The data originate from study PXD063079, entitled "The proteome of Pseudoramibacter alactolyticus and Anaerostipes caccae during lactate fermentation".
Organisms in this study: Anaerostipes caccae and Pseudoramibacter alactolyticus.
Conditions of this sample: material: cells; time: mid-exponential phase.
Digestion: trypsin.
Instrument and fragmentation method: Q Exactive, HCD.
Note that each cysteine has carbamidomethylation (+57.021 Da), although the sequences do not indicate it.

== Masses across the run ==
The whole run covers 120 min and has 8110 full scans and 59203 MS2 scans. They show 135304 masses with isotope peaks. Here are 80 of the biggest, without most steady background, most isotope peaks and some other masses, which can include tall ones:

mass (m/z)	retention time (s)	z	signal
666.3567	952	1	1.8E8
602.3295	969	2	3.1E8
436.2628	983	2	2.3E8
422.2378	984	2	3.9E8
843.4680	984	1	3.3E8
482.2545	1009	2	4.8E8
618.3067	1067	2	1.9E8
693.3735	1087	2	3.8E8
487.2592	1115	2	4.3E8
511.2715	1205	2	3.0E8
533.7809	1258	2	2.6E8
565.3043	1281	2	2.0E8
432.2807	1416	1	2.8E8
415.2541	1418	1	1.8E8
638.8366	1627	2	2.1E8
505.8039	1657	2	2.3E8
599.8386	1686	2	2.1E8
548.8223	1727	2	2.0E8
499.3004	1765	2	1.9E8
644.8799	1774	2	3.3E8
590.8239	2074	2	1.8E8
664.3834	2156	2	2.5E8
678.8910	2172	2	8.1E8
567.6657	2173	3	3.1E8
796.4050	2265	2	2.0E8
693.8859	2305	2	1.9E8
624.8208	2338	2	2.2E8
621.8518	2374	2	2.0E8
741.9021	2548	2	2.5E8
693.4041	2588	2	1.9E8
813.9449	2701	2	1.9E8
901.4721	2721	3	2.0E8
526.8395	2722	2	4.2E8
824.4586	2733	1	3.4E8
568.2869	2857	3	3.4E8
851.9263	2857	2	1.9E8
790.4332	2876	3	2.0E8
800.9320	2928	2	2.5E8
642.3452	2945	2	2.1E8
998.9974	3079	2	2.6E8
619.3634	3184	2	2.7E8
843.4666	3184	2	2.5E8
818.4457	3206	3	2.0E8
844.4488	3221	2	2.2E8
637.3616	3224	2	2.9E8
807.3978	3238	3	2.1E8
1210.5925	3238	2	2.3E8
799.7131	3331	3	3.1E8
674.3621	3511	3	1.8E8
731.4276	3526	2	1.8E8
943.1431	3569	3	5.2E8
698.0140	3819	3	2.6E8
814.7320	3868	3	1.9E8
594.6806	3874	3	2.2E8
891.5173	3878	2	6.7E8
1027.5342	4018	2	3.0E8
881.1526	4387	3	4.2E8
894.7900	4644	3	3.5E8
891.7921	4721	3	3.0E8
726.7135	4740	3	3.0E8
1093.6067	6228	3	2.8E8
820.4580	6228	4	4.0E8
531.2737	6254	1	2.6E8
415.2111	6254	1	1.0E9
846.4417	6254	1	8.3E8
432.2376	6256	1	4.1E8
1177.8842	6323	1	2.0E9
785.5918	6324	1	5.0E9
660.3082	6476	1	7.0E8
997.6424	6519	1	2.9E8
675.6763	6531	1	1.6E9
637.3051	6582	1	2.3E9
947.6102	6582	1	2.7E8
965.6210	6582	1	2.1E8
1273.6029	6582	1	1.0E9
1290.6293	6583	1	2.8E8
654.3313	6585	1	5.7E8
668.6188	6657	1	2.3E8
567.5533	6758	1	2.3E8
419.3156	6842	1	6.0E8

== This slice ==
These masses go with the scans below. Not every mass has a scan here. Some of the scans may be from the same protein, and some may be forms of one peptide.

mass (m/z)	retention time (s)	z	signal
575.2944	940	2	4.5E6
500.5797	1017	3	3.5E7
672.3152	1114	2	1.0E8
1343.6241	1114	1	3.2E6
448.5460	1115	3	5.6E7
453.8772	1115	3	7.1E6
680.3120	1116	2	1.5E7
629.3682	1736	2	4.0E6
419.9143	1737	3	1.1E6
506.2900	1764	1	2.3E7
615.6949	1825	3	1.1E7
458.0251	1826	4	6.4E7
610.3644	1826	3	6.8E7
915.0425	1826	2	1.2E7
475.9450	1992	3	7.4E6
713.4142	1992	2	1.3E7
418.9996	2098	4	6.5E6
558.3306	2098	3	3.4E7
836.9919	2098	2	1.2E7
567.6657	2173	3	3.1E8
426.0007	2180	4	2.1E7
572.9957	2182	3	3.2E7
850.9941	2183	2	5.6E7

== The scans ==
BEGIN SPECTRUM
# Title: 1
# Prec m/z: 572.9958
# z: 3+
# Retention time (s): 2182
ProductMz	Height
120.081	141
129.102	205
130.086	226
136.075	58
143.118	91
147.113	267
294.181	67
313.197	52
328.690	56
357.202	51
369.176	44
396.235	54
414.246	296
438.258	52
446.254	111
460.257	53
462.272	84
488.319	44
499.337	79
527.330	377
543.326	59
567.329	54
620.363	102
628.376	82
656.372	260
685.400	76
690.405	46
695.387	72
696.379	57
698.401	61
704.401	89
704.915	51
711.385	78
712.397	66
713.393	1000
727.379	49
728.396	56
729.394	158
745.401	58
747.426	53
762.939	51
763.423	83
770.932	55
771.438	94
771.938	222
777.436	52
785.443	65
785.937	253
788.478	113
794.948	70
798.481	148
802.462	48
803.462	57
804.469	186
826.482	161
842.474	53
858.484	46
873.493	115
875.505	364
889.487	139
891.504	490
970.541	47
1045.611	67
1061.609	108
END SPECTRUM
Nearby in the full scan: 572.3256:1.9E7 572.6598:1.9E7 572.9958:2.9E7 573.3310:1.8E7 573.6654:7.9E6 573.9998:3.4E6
Assignments: 147.113 -> y1 +K, 294.181 -> y2 +F, 804.469 -> y7, 891.504 -> y8 +S, 446.254 -> y8^2+, 1061.609 -> y10 +GI, 313.197 -> b3 +RGV, 414.246 -> b4 +T, 527.330 -> b5 +L, 656.372 -> b6 +E, 328.690 -> b6^2+, 713.393 -> b7 +G, 357.202 -> b7^2+, 826.482 -> b8 +I, 620.363 -> b12^2+, 712.397 -> b14^2+ +P[Oxidation]A, 785.937 -> b15^2+ +F, 129.102 -> y1-H2O, 130.086 -> y1-NH3, 460.257 -> y4-H2O, 873.493 -> y8-H2O, 771.938 -> y15-H2O^2+, 396.235 -> b4-H2O, 695.387 -> b7-H2O, 499.337 -> a5, 628.376 -> a6, 685.400 -> a7, 798.481 -> a8, 120.081 -> F immonium
Ranked matches:
- RGVTLEGISGLRP[Oxidation]AFK: 0.70

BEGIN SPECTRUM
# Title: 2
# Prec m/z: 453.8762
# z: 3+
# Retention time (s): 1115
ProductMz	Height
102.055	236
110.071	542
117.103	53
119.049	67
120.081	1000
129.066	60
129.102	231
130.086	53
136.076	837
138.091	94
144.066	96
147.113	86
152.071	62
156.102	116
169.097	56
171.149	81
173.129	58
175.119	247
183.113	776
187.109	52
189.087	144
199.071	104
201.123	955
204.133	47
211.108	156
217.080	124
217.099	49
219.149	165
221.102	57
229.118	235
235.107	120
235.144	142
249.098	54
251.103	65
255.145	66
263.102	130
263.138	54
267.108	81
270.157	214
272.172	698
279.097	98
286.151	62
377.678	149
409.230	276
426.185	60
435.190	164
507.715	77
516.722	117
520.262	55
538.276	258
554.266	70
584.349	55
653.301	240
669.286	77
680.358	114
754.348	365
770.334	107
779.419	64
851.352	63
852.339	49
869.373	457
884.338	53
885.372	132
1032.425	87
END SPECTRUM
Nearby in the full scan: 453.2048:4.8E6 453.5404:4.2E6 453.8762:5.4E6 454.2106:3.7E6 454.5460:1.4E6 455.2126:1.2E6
Assignments: -
Ranked matches: no confident match

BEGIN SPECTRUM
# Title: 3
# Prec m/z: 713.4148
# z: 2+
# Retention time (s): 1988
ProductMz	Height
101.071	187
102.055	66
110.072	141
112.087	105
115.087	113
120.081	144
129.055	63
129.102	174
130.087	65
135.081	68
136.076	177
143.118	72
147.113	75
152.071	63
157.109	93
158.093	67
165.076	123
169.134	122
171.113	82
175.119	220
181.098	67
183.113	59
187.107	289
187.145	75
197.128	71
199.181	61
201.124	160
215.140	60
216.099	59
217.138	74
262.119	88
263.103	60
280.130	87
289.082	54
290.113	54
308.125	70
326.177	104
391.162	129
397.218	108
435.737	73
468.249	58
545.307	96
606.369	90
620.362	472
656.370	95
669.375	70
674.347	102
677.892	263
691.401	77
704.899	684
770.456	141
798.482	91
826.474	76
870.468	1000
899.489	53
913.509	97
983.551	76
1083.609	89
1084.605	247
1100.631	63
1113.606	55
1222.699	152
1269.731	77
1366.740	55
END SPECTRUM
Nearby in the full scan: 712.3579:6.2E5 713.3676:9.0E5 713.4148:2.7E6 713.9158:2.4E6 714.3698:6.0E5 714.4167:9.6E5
Assignments: 187.107 -> y2 +PA, 770.456 -> y8, 899.489 -> y9 +E, 1113.606 -> y11 +TL, 1269.731 -> y13 +GV, 656.370 -> b6, 826.474 -> b8 +GI, 913.509 -> b9 +S, 1083.609 -> b11 +GL, 620.362 -> b12^2+ +R, 326.177 -> y3-NH3, 397.218 -> b4-NH3, 1222.699 -> b12-NH3, 798.482 -> a8, 704.899 -> parent-NH3^2+, 102.055 -> E immonium, 112.087 -> R-NH3 immonium
Ranked matches:
- RGVTLEGISGLRPA: 0.99

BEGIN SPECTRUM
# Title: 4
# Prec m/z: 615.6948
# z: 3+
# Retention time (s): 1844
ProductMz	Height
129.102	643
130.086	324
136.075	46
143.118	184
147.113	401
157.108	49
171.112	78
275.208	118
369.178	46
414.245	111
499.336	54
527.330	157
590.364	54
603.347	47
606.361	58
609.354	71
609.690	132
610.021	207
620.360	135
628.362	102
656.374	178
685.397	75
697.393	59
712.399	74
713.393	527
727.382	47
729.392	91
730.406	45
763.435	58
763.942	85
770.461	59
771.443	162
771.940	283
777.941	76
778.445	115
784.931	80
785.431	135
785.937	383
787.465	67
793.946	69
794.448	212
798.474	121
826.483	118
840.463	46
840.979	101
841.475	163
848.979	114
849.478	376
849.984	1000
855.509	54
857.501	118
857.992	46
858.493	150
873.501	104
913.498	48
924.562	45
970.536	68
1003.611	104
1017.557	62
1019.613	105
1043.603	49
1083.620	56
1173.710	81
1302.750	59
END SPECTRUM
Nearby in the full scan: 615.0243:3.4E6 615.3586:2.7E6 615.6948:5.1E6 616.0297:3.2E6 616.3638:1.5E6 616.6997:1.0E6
Relative to scan 3, the neutral mass is about 419.25 Da heavier. Recurring here: that scan's b6, b8, b9, b11 and b12^2+. Shifted by that mass: that scan's y2 to 606.361 (y5 here).
Assignments: 147.113 -> y1 +K, 275.208 -> y2 +K, 606.361 -> y5 +P[Oxidation]AF, 1019.613 -> y9, 414.245 -> b4, 527.330 -> b5 +L, 656.374 -> b6 +E, 713.393 -> b7 +G, 826.483 -> b8 +I, 913.498 -> b9 +S, 970.536 -> b10 +G, 1083.620 -> b11 +L, 620.360 -> b12^2+ +R, 712.399 -> b14^2+ +P[Oxidation]A, 785.937 -> b15^2+ +F, 849.984 -> b16^2+ +K, 129.102 -> y1-H2O, 130.086 -> y1-NH3, 840.979 -> b16-H2O^2+, 841.475 -> b16-NH3^2+, 499.336 -> a5, 685.397 -> a7, 609.690 -> parent-H2O^3+, 610.021 -> parent-NH3^3+, 143.118 -> internal GI-CO, 171.112 -> internal GI
Ranked matches:
- RGVTLEGISGLRP[Oxidation]AFKK: 0.70

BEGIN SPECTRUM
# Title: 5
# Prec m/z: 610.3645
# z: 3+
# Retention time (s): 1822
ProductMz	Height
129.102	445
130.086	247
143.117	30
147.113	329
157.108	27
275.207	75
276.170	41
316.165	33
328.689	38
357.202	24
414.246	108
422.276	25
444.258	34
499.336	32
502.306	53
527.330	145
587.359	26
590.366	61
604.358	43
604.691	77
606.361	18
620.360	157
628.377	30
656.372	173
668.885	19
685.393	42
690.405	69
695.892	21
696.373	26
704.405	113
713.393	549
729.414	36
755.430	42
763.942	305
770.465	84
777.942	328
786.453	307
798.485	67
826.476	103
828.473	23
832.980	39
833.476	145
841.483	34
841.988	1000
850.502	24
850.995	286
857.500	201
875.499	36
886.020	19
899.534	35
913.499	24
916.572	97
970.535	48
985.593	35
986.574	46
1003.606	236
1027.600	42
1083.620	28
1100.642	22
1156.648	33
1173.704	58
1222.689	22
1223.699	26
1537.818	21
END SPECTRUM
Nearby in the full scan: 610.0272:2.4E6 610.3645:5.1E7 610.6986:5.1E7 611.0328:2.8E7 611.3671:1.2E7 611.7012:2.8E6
Relative to scan 3, this peptide measures about 403.26 Da heavier. Recurring here: that scan's b6, b8, b11 and b12^2+. Shifted by that mass: scan 3's y2 to 590.366 (y5 here), y8 to 1173.704 (y11 here).
Assignments: 147.113 -> y1 +K, 275.207 -> y2 +K, 422.276 -> y3 +F, 590.366 -> y5 +PA, 916.572 -> y8 +GLR, 1003.606 -> y9 +S, 502.306 -> y9^2+, 1173.704 -> y11 +GI, 587.359 -> y11^2+, 414.246 -> b4, 527.330 -> b5 +L, 656.372 -> b6 +E, 328.689 -> b6^2+, 713.393 -> b7 +G, 357.202 -> b7^2+, 826.476 -> b8 +I, 970.535 -> b10 +SG, 1083.620 -> b11 +L, 620.360 -> b12^2+ +R, 668.885 -> b13^2+ +P, 704.405 -> b14^2+ +A, 777.942 -> b15^2+ +F, 841.988 -> b16^2+ +K, 129.102 -> y1-H2O, 130.086 -> y1-NH3, 985.593 -> y9-H2O, 986.574 -> y9-NH3, 828.473 -> y16-NH3^2+, 696.373 -> b7-NH3, 1222.689 -> b12-NH3, 695.892 -> b14-NH3^2+, 832.980 -> b16-H2O^2+, 833.476 -> b16-NH3^2+, 499.336 -> a5, 628.377 -> a6, 685.393 -> a7, 798.485 -> a8, 604.358 -> parent-H2O^3+, 604.691 -> parent-NH3^3+, 276.170 -> internal FK, 316.165 -> internal PAF, 444.258 -> internal PAFK, 1223.699 -> b12-NH3 isotope
Ranked matches:
- RGVTLEGISGLRPAFKK: 0.99

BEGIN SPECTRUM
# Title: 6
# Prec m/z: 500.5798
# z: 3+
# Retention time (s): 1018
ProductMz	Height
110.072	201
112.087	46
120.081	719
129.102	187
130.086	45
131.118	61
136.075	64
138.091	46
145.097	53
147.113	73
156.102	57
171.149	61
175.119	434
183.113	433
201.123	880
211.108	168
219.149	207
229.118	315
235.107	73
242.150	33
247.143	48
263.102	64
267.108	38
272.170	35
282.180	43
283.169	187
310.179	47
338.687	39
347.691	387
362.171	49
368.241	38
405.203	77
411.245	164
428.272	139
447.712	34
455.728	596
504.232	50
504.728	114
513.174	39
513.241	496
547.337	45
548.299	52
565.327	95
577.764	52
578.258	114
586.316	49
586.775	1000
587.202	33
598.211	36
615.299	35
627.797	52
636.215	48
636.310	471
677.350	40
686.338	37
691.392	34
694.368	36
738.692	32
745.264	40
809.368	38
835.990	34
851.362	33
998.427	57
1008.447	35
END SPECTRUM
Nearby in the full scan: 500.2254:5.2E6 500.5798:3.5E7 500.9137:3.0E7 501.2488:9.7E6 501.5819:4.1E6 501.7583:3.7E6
Assignments: 175.119 -> y1 +R, 428.272 -> y3 +PR, 565.327 -> y4 +H, 283.169 -> y4^2+, 694.368 -> y5 +E, 347.691 -> y5^2+, 405.203 -> y6^2+ +D, 455.728 -> y7^2+ +T, 513.241 -> y8^2+ +D, 586.775 -> y9^2+ +F, 636.310 -> y10^2+ +V, 229.118 -> b2 +EV, 411.245 -> y3-NH3, 548.299 -> y4-NH3, 677.350 -> y5-NH3, 338.687 -> y5-H2O^2+, 1008.447 -> y8-NH3, 504.232 -> y8-H2O^2+, 504.728 -> y8-NH3^2+, 577.764 -> y9-H2O^2+, 578.258 -> y9-NH3^2+, 627.797 -> y10-NH3^2+, 211.108 -> b2-H2O, 310.179 -> b3-H2O, 201.123 -> a2, 219.149 -> internal VF-CO, 235.107 -> internal FD-CO, 247.143 -> internal VF, 263.102 -> internal FD, 267.108 -> internal EH, 362.171 -> internal VFD, 110.072 -> H immonium, 112.087 -> R-NH3 immonium, 120.081 -> F immonium
Ranked matches:
- EVVFDTDEHPRR: 0.99

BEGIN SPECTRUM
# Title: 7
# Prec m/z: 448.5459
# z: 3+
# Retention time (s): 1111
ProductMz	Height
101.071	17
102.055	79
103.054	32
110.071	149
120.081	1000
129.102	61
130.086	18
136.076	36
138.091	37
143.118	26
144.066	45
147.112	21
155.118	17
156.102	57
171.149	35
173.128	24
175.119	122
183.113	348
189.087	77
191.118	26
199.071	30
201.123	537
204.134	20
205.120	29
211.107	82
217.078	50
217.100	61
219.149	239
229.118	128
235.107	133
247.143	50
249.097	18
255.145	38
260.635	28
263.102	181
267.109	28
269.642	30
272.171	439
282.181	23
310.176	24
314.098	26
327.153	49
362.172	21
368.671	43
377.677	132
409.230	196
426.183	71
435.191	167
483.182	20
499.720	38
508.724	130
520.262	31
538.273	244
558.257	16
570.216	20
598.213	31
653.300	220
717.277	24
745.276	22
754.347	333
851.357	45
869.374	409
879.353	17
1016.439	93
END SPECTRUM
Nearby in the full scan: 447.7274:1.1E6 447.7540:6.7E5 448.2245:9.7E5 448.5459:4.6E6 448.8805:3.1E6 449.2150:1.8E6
Compared with scan 6, this peptide measures about 156.10 Da lighter. The peaks in common include scan 6's b2 and y1. Shifted by that mass, divided by the ion's charge: scan 6's y3 to 272.171 (y2 here), y4 to 409.230 (y3 here), y4^2+ to 205.120 (y3^2+ here), y5 to 538.273 (y4 here), y5^2+ to 269.642 (y4^2+ here).
Assignments: 175.119 -> y1 +R, 272.171 -> y2 +P, 409.230 -> y3 +H, 205.120 -> y3^2+, 538.273 -> y4 +E, 269.642 -> y4^2+, 653.300 -> y5 +D, 327.153 -> y5^2+, 754.347 -> y6 +T, 377.677 -> y6^2+, 869.374 -> y7 +D, 435.191 -> y7^2+, 1016.439 -> y8 +F, 508.724 -> y8^2+, 558.257 -> y9^2+ +V, 229.118 -> b2 +EV, 255.145 -> y2-NH3, 520.262 -> y4-H2O, 260.635 -> y4-H2O^2+, 368.671 -> y6-H2O^2+, 851.357 -> y7-H2O, 426.183 -> y7-H2O^2+, 499.720 -> y8-H2O^2+, 211.107 -> b2-H2O, 310.176 -> b3-H2O, 102.055 -> a1, 201.123 -> a2, 219.149 -> internal VF-CO, 235.107 -> internal FD-CO, 247.143 -> internal VF, 249.097 -> internal EH-H2O, 263.102 -> internal FD, 267.109 -> internal EH, 362.172 -> internal VFD, 483.182 -> internal TDEH, 110.071 -> H immonium, 120.081 -> F immonium
Ranked matches:
- EVVFDTDEHPR: 0.99

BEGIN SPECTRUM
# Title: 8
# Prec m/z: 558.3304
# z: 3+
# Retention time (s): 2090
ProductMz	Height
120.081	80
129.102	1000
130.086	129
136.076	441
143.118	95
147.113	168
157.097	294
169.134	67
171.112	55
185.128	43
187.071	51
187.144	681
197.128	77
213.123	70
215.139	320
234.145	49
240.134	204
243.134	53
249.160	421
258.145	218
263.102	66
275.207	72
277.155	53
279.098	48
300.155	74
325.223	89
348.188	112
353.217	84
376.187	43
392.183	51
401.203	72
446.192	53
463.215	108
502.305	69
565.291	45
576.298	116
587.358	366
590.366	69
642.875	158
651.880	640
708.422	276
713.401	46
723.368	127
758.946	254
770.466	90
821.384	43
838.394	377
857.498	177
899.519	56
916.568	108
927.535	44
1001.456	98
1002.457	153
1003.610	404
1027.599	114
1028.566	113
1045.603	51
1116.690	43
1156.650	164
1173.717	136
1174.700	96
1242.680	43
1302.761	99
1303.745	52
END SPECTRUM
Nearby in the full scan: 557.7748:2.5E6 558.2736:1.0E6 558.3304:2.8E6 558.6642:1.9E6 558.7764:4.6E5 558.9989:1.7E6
Relative to scan 5, this peptide measures about 156.10 Da lighter. The peaks in common include that scan's y1, y2, y5, y8, y9, y9^2+, y11 and y11^2+. Moved by the same mass: scan 5's b4 to 258.145 (b3 here).
Assignments: 147.113 -> y1 +K, 275.207 -> y2 +K, 590.366 -> y5 +PAF, 916.568 -> y8 +GLR, 1003.610 -> y9 +S, 502.305 -> y9^2+, 1116.690 -> y10 +I, 1173.717 -> y11 +G, 587.358 -> y11^2+, 1302.761 -> y12 +E, 651.880 -> y12^2+, 708.422 -> y13^2+ +L, 758.946 -> y14^2+ +T, 157.097 -> b2 +GV, 258.145 -> b3 +T, 130.086 -> y1-NH3, 642.875 -> y12-H2O^2+, 240.134 -> b3-H2O, 353.217 -> b4-H2O, 129.102 -> a2, 143.118 -> internal GI-CO, 171.112 -> internal GI, 187.071 -> internal EG, 187.144 -> internal TL-CO, 197.128 -> internal TL-H2O, 215.139 -> internal TL, 243.134 -> internal LE, 300.155 -> internal LEG, 401.203 -> internal TLEG, 120.081 -> F immonium
Ranked matches:
- GVTLEGISGLRPAFKK: 0.99
Probably co-isolated: LYDFLDNSK (2+), giving 234.145 -> y2, 277.155 -> b2, 348.188 -> y3, 392.183 -> b3, 463.215 -> y4, 576.298 -> y5, 723.368 -> y6, 838.394 -> y7, 1001.456 -> y8

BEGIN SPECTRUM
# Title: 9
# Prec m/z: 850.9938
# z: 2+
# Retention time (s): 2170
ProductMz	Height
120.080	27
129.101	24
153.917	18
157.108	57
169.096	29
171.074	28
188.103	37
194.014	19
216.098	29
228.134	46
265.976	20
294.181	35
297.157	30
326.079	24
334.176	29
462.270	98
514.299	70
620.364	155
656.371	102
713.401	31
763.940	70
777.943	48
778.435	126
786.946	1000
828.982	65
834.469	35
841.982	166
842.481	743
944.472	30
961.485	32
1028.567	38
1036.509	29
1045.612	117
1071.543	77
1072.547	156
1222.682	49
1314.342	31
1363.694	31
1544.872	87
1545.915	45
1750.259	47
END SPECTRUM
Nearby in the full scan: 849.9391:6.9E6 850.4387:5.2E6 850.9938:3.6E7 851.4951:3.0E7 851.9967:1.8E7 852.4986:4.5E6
Relative to scan 5, the neutral mass is about 128.10 Da lighter. The peaks in common include scan 5's b6, b7, b12^2+ and b15^2+. Shifted by that mass: that scan's y3 to 294.181 (y2 here), y5 to 462.270 (y4 here), y11 to 1045.612 (y10 here).
Assignments: 294.181 -> y2 +FK, 462.270 -> y4 +PA, 1045.612 -> y10, 1544.872 -> y15, 656.371 -> b6, 713.401 -> b7 +G, 620.364 -> b12^2+, 777.943 -> b15^2+ +PAF, 129.101 -> y1-H2O, 514.299 -> y10-H2O^2+, 763.940 -> y15-H2O^2+, 1222.682 -> b12-NH3, 841.982 -> parent-H2O^2+, 842.481 -> parent-NH3^2+, 169.096 -> internal PA, 120.080 -> F immonium
Ranked matches:
- RGVTLEGISGLRPAFK: 0.90

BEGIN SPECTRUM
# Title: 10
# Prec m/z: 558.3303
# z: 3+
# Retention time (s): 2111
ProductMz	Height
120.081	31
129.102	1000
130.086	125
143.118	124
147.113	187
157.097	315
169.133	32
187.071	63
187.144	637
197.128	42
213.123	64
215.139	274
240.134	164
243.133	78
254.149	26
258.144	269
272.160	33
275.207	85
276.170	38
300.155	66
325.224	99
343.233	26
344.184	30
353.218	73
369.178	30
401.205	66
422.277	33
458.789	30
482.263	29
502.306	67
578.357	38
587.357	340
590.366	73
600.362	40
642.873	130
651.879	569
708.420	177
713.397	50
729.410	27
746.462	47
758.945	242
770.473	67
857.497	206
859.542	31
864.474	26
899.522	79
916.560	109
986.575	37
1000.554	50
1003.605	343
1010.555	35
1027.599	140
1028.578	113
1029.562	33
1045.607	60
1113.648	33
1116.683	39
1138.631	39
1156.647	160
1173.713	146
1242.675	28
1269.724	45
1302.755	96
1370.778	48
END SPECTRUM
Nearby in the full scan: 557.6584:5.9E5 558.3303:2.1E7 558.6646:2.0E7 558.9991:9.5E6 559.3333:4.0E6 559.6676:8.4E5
The same precursor as scan 8 and at about the same time. Shared peaks include that scan's y9^2+, y10, y11, y11^2+, y12, y12^2+, y13^2+ and y14^2+.
Assignments: 147.113 -> y1 +K, 275.207 -> y2 +K, 422.277 -> y3 +F, 590.366 -> y5 +PA, 746.462 -> y6 +R, 859.542 -> y7 +L, 458.789 -> y8^2+ +G, 1003.605 -> y9 +S, 502.306 -> y9^2+, 1116.683 -> y10 +I, 1173.713 -> y11 +G, 587.357 -> y11^2+, 1302.755 -> y12 +E, 651.879 -> y12^2+, 708.420 -> y13^2+ +L, 758.945 -> y14^2+ +T, 157.097 -> b2 +GV, 258.144 -> b3 +T, 130.086 -> y1-NH3, 986.575 -> y9-NH3, 578.357 -> y11-H2O^2+, 642.873 -> y12-H2O^2+, 240.134 -> b3-H2O, 353.218 -> b4-H2O, 482.263 -> b5-H2O, 129.102 -> a2, 187.071 -> internal EG, 187.144 -> internal TL-CO, 197.128 -> internal TL-H2O, 215.139 -> internal TL, 243.133 -> internal LE, 276.170 -> internal FK, 300.155 -> internal LEG, 344.184 -> internal TLE, 401.205 -> internal TLEG, 120.081 -> F immonium
Ranked matches:
- GVTLEGISGLRPAFKK: 0.99

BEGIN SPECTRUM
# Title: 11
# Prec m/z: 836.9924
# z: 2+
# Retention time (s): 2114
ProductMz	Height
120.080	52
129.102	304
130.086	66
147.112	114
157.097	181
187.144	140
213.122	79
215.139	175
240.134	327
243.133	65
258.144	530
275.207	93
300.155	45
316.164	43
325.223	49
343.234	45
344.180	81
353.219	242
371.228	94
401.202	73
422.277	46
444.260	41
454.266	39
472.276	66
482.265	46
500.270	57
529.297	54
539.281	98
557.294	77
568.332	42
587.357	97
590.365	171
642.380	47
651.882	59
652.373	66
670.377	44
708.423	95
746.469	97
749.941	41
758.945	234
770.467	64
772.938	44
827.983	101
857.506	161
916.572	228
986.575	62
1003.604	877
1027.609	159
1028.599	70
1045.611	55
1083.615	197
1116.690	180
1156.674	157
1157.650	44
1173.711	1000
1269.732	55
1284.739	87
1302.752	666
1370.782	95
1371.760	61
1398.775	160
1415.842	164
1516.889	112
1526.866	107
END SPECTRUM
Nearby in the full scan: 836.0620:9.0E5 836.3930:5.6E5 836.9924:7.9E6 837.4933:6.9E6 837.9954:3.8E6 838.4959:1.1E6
Same neutral mass as scan 8, at another charge and at about the same time. Shared peaks include scan 8's y9, y10, y11, y11^2+, y12, y12^2+, y13^2+ and y14^2+.
Assignments: 147.112 -> y1 +K, 275.207 -> y2 +K, 422.277 -> y3 +F, 590.365 -> y5 +PA, 746.469 -> y6 +R, 916.572 -> y8 +GL, 1003.604 -> y9 +S, 1116.690 -> y10 +I, 1173.711 -> y11 +G, 587.357 -> y11^2+, 1302.752 -> y12 +E, 651.882 -> y12^2+, 1415.842 -> y13 +L, 708.423 -> y13^2+, 1516.889 -> y14 +T, 758.945 -> y14^2+, 157.097 -> b2 +GV, 258.144 -> b3 +T, 371.228 -> b4 +L, 500.270 -> b5 +E, 557.294 -> b6 +G, 670.377 -> b7 +I, 1083.615 -> b11, 1398.775 -> b14 +PAF, 1526.866 -> b15 +K, 130.086 -> y1-NH3, 986.575 -> y9-NH3, 1156.674 -> y11-NH3, 1284.739 -> y12-H2O, 749.941 -> y14-H2O^2+, 240.134 -> b3-H2O, 353.219 -> b4-H2O, 482.265 -> b5-H2O, 539.281 -> b6-H2O, 129.102 -> a2, 343.234 -> a4, 472.276 -> a5, 529.297 -> a6, 642.380 -> a7, 1370.782 -> a14, 827.983 -> parent-H2O^2+, 187.144 -> internal TL-CO, 215.139 -> internal TL, 243.133 -> internal LE, 300.155 -> internal LEG, 316.164 -> internal PAF, 344.180 -> internal TLE, 401.202 -> internal TLEG, 444.260 -> internal PAFK, 120.080 -> F immonium
Ranked matches:
- GVTLEGISGLRPAFKK: 0.99

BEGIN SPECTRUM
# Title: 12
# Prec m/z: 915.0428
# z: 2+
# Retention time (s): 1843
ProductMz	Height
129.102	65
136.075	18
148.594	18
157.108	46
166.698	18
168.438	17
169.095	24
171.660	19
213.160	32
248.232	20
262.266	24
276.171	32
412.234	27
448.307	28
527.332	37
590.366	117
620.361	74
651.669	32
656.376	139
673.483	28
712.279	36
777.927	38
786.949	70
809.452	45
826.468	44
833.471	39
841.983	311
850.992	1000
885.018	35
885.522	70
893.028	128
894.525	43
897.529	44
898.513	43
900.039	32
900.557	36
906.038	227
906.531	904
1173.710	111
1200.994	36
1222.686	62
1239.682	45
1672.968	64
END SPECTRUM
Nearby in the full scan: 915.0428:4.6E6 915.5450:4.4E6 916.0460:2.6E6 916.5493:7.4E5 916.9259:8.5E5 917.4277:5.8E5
Same neutral mass as scan 5, at another charge and at about the same time. The peaks in common include scan 5's b5, b6, b8, b12^2+, b15^2+, b16^2+, y5 and y11.
Assignments: 590.366 -> y5, 1173.710 -> y11, 1672.968 -> y16, 527.332 -> b5, 656.376 -> b6 +E, 826.468 -> b8 +GI, 620.361 -> b12^2+, 777.927 -> b15^2+ +PAF, 841.983 -> b16^2+ +K, 129.102 -> y1-H2O, 809.452 -> b8-NH3, 1222.686 -> b12-NH3, 833.471 -> b16-NH3^2+, 906.038 -> parent-H2O^2+, 906.531 -> parent-NH3^2+, 169.095 -> internal PA, 276.171 -> internal FK
Ranked matches:
- RGVTLEGISGLRPAFKK: 0.90

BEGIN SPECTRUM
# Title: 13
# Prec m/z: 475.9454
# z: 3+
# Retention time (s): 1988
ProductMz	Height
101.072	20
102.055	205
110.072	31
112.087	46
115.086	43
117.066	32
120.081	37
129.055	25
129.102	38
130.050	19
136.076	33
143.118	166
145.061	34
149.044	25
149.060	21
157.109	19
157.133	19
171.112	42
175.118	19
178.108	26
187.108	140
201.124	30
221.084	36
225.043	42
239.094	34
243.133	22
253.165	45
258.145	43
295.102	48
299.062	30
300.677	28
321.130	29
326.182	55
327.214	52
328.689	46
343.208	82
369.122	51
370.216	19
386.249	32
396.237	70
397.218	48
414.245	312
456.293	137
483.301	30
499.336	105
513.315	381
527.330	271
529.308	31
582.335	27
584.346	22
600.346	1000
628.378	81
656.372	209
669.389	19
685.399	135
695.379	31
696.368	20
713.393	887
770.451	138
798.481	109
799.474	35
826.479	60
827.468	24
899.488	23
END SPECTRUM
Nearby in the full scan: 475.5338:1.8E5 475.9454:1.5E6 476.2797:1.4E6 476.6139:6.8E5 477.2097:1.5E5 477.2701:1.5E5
The same neutral mass as scan 3, in a different charge state and at about the same time. Shared peaks include that scan's b6, b8, y2, y8 and y9.
Assignments: 187.108 -> y2 +PA, 343.208 -> y3 +R, 456.293 -> y4 +L, 513.315 -> y5 +G, 600.346 -> y6 +S, 300.677 -> y6^2+, 770.451 -> y8 +GI, 899.488 -> y9 +E, 414.245 -> b4, 527.330 -> b5 +L, 656.372 -> b6 +E, 328.689 -> b6^2+, 713.393 -> b7 +G, 826.479 -> b8 +I, 326.182 -> y3-NH3, 582.335 -> y6-H2O, 396.237 -> b4-H2O, 397.218 -> b4-NH3, 695.379 -> b7-H2O, 696.368 -> b7-NH3, 386.249 -> a4, 499.336 -> a5, 628.378 -> a6, 685.399 -> a7, 798.481 -> a8, 117.066 -> internal SG-CO, 143.118 -> internal GI-CO, 145.061 -> internal SG, 171.112 -> internal GI, 201.124 -> internal VT, 243.133 -> internal LE, 258.145 -> internal GVT, 327.214 -> internal GLR, 102.055 -> E immonium, 112.087 -> R-NH3 immonium
Ranked matches:
- RGVTLEGISGLRPA: 0.99

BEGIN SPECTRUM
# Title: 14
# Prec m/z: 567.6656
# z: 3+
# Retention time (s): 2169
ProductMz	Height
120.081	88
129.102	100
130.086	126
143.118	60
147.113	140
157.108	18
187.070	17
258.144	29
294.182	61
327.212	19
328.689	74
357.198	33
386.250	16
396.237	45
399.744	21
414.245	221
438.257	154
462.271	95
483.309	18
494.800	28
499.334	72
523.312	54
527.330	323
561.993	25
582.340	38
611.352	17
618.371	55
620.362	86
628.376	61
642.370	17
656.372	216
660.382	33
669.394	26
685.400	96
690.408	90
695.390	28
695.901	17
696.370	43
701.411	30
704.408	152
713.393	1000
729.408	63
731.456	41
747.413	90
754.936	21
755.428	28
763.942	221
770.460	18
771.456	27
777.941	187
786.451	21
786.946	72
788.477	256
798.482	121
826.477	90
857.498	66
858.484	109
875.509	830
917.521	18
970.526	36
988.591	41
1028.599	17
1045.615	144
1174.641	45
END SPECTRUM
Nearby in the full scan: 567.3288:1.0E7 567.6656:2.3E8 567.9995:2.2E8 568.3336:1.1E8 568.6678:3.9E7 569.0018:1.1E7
Same neutral mass as scan 9, in a different charge state and at about the same time. Shared peaks include that scan's b6, b7, b12^2+, b15^2+, y2, y4 and y10.
Assignments: 147.113 -> y1 +K, 294.182 -> y2 +F, 462.271 -> y4 +PA, 618.371 -> y5 +R, 731.456 -> y6 +L, 788.477 -> y7 +G, 875.509 -> y8 +S, 438.257 -> y8^2+, 988.591 -> y9 +I, 494.800 -> y9^2+, 1045.615 -> y10 +G, 523.312 -> y10^2+, 414.245 -> b4, 527.330 -> b5 +L, 656.372 -> b6 +E, 328.689 -> b6^2+, 713.393 -> b7 +G, 357.198 -> b7^2+, 826.477 -> b8 +I, 970.526 -> b10 +SG, 620.362 -> b12^2+ +LR, 704.408 -> b14^2+ +PA, 777.941 -> b15^2+ +F, 129.102 -> y1-H2O, 130.086 -> y1-NH3, 771.456 -> y7-NH3, 857.498 -> y8-H2O, 858.484 -> y8-NH3, 763.942 -> y15-H2O^2+, 396.237 -> b4-H2O, 695.390 -> b7-H2O, 696.370 -> b7-NH3, 611.352 -> b12-H2O^2+, 386.250 -> a4, 499.334 -> a5, 628.376 -> a6, 685.400 -> a7, 798.482 -> a8, 561.993 -> parent-NH3^3+, 187.070 -> internal EG, 258.144 -> internal GVT, 327.212 -> internal GLR, 120.081 -> F immonium
Ranked matches:
- RGVTLEGISGLRPAFK: 0.99

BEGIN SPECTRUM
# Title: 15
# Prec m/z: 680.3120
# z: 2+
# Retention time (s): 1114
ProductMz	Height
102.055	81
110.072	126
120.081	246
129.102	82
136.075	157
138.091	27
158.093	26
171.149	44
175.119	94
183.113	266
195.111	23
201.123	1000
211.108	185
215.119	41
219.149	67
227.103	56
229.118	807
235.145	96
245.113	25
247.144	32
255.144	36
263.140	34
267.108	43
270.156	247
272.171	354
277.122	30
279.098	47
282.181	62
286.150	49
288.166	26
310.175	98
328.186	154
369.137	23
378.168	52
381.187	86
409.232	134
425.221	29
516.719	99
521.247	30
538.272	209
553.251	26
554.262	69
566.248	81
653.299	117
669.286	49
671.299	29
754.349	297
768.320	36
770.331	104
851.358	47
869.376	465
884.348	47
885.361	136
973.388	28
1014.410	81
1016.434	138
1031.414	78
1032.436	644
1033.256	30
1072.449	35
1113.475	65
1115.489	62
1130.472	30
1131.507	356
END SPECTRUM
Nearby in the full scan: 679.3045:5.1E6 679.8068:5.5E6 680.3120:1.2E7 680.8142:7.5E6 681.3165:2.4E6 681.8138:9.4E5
Assignments: -
Ranked matches: no reliable match

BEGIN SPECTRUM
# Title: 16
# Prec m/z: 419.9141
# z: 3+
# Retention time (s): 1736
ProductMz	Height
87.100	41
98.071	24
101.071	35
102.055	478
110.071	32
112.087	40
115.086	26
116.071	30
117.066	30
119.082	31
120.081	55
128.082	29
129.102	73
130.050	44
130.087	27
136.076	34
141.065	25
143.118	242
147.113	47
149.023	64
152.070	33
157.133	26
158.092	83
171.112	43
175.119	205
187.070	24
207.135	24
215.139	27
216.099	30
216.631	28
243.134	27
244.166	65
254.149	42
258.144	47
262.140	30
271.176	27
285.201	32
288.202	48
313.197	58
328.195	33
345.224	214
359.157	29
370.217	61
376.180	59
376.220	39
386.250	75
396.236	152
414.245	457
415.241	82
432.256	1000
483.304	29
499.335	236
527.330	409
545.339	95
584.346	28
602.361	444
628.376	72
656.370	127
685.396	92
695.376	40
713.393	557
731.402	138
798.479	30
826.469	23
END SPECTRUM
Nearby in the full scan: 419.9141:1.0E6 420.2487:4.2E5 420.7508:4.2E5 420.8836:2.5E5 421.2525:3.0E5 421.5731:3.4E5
Compared with scan 13, this peptide measures about 168.09 Da lighter. Shared peaks include that scan's b4, b5, b6, b7 and b8. Moved by the same mass, divided by the ion's charge: that scan's y3 to 175.119 (y1 here), y4 to 288.202 (y2 here), y5 to 345.224 (y3 here), y6 to 432.256 (y4 here), y6^2+ to 216.631 (y4^2+ here).
Assignments: 175.119 -> y1 +R, 288.202 -> y2 +L, 345.224 -> y3 +G, 432.256 -> y4 +S, 216.631 -> y4^2+, 545.339 -> y5 +I, 602.361 -> y6 +G, 731.402 -> y7 +E, 313.197 -> b3 +RGV, 414.245 -> b4 +T, 527.330 -> b5 +L, 656.370 -> b6 +E, 713.393 -> b7 +G, 826.469 -> b8 +I, 158.092 -> y1-NH3, 271.176 -> y2-NH3, 328.195 -> y3-NH3, 584.346 -> y6-H2O, 396.236 -> b4-H2O, 695.376 -> b7-H2O, 285.201 -> a3, 386.250 -> a4, 499.335 -> a5, 628.376 -> a6, 685.396 -> a7, 798.479 -> a8, 143.118 -> internal GI-CO, 171.112 -> internal GI, 187.070 -> internal EG, 215.139 -> internal TL, 243.134 -> internal LE, 258.144 -> internal GVT, 102.055 -> E immonium, 112.087 -> R-NH3 immonium
Ranked matches:
- RGVTLEGISGLR: 0.99

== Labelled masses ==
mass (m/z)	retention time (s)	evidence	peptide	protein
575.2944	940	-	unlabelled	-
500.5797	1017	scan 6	EVVFDTDEHPRR	Acetyl-CoA acetyltransferase (E6MHW2)
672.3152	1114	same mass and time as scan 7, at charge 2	EVVFDTDEHPR	Acetyl-CoA acetyltransferase (E6MHW2)
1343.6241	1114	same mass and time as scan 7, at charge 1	EVVFDTDEHPR	Acetyl-CoA acetyltransferase (E6MHW2)
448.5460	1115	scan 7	EVVFDTDEHPR	Acetyl-CoA acetyltransferase (E6MHW2)
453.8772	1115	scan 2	unlabelled	-
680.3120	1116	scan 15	unlabelled	-
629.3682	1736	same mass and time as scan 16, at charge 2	RGVTLEGISGLR	Acetyl-CoA acetyltransferase (E6MHW2)
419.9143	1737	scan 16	RGVTLEGISGLR	Acetyl-CoA acetyltransferase (E6MHW2)
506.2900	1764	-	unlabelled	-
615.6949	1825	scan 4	RGVTLEGISGLRP[Oxidation]AFKK (uncertain)	Acetyl-CoA acetyltransferase (E6MHW2), if the peptide is right
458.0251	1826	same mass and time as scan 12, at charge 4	RGVTLEGISGLRPAFKK	Acetyl-CoA acetyltransferase (E6MHW2)
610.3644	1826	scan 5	RGVTLEGISGLRPAFKK	Acetyl-CoA acetyltransferase (E6MHW2)
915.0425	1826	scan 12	RGVTLEGISGLRPAFKK	Acetyl-CoA acetyltransferase (E6MHW2)
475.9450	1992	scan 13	RGVTLEGISGLRPA	Acetyl-CoA acetyltransferase (E6MHW2)
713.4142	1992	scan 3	RGVTLEGISGLRPA	Acetyl-CoA acetyltransferase (E6MHW2)
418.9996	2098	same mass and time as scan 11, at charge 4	GVTLEGISGLRPAFKK	Acetyl-CoA acetyltransferase (E6MHW2)
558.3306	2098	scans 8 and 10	GVTLEGISGLRPAFKK	Acetyl-CoA acetyltransferase (E6MHW2)
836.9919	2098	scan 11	GVTLEGISGLRPAFKK	Acetyl-CoA acetyltransferase (E6MHW2)
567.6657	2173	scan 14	RGVTLEGISGLRPAFK	Acetyl-CoA acetyltransferase (E6MHW2)
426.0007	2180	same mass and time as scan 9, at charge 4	RGVTLEGISGLRPAFK	Acetyl-CoA acetyltransferase (E6MHW2)
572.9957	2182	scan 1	RGVTLEGISGLRP[Oxidation]AFK (uncertain)	Acetyl-CoA acetyltransferase (E6MHW2), if the peptide is right
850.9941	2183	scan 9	RGVTLEGISGLRPAFK	Acetyl-CoA acetyltransferase (E6MHW2)

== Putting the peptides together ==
- Scans 3, 5, 6, 7, 8, 9, 10, 11, 12, 13, 14 and 16: 7 peptides of Acetyl-CoA acetyltransferase (HMP0721_1667, E6MHW2). These scans cover residues 216-243 of its 399 residues. Scans 1 and 4 may belong here too.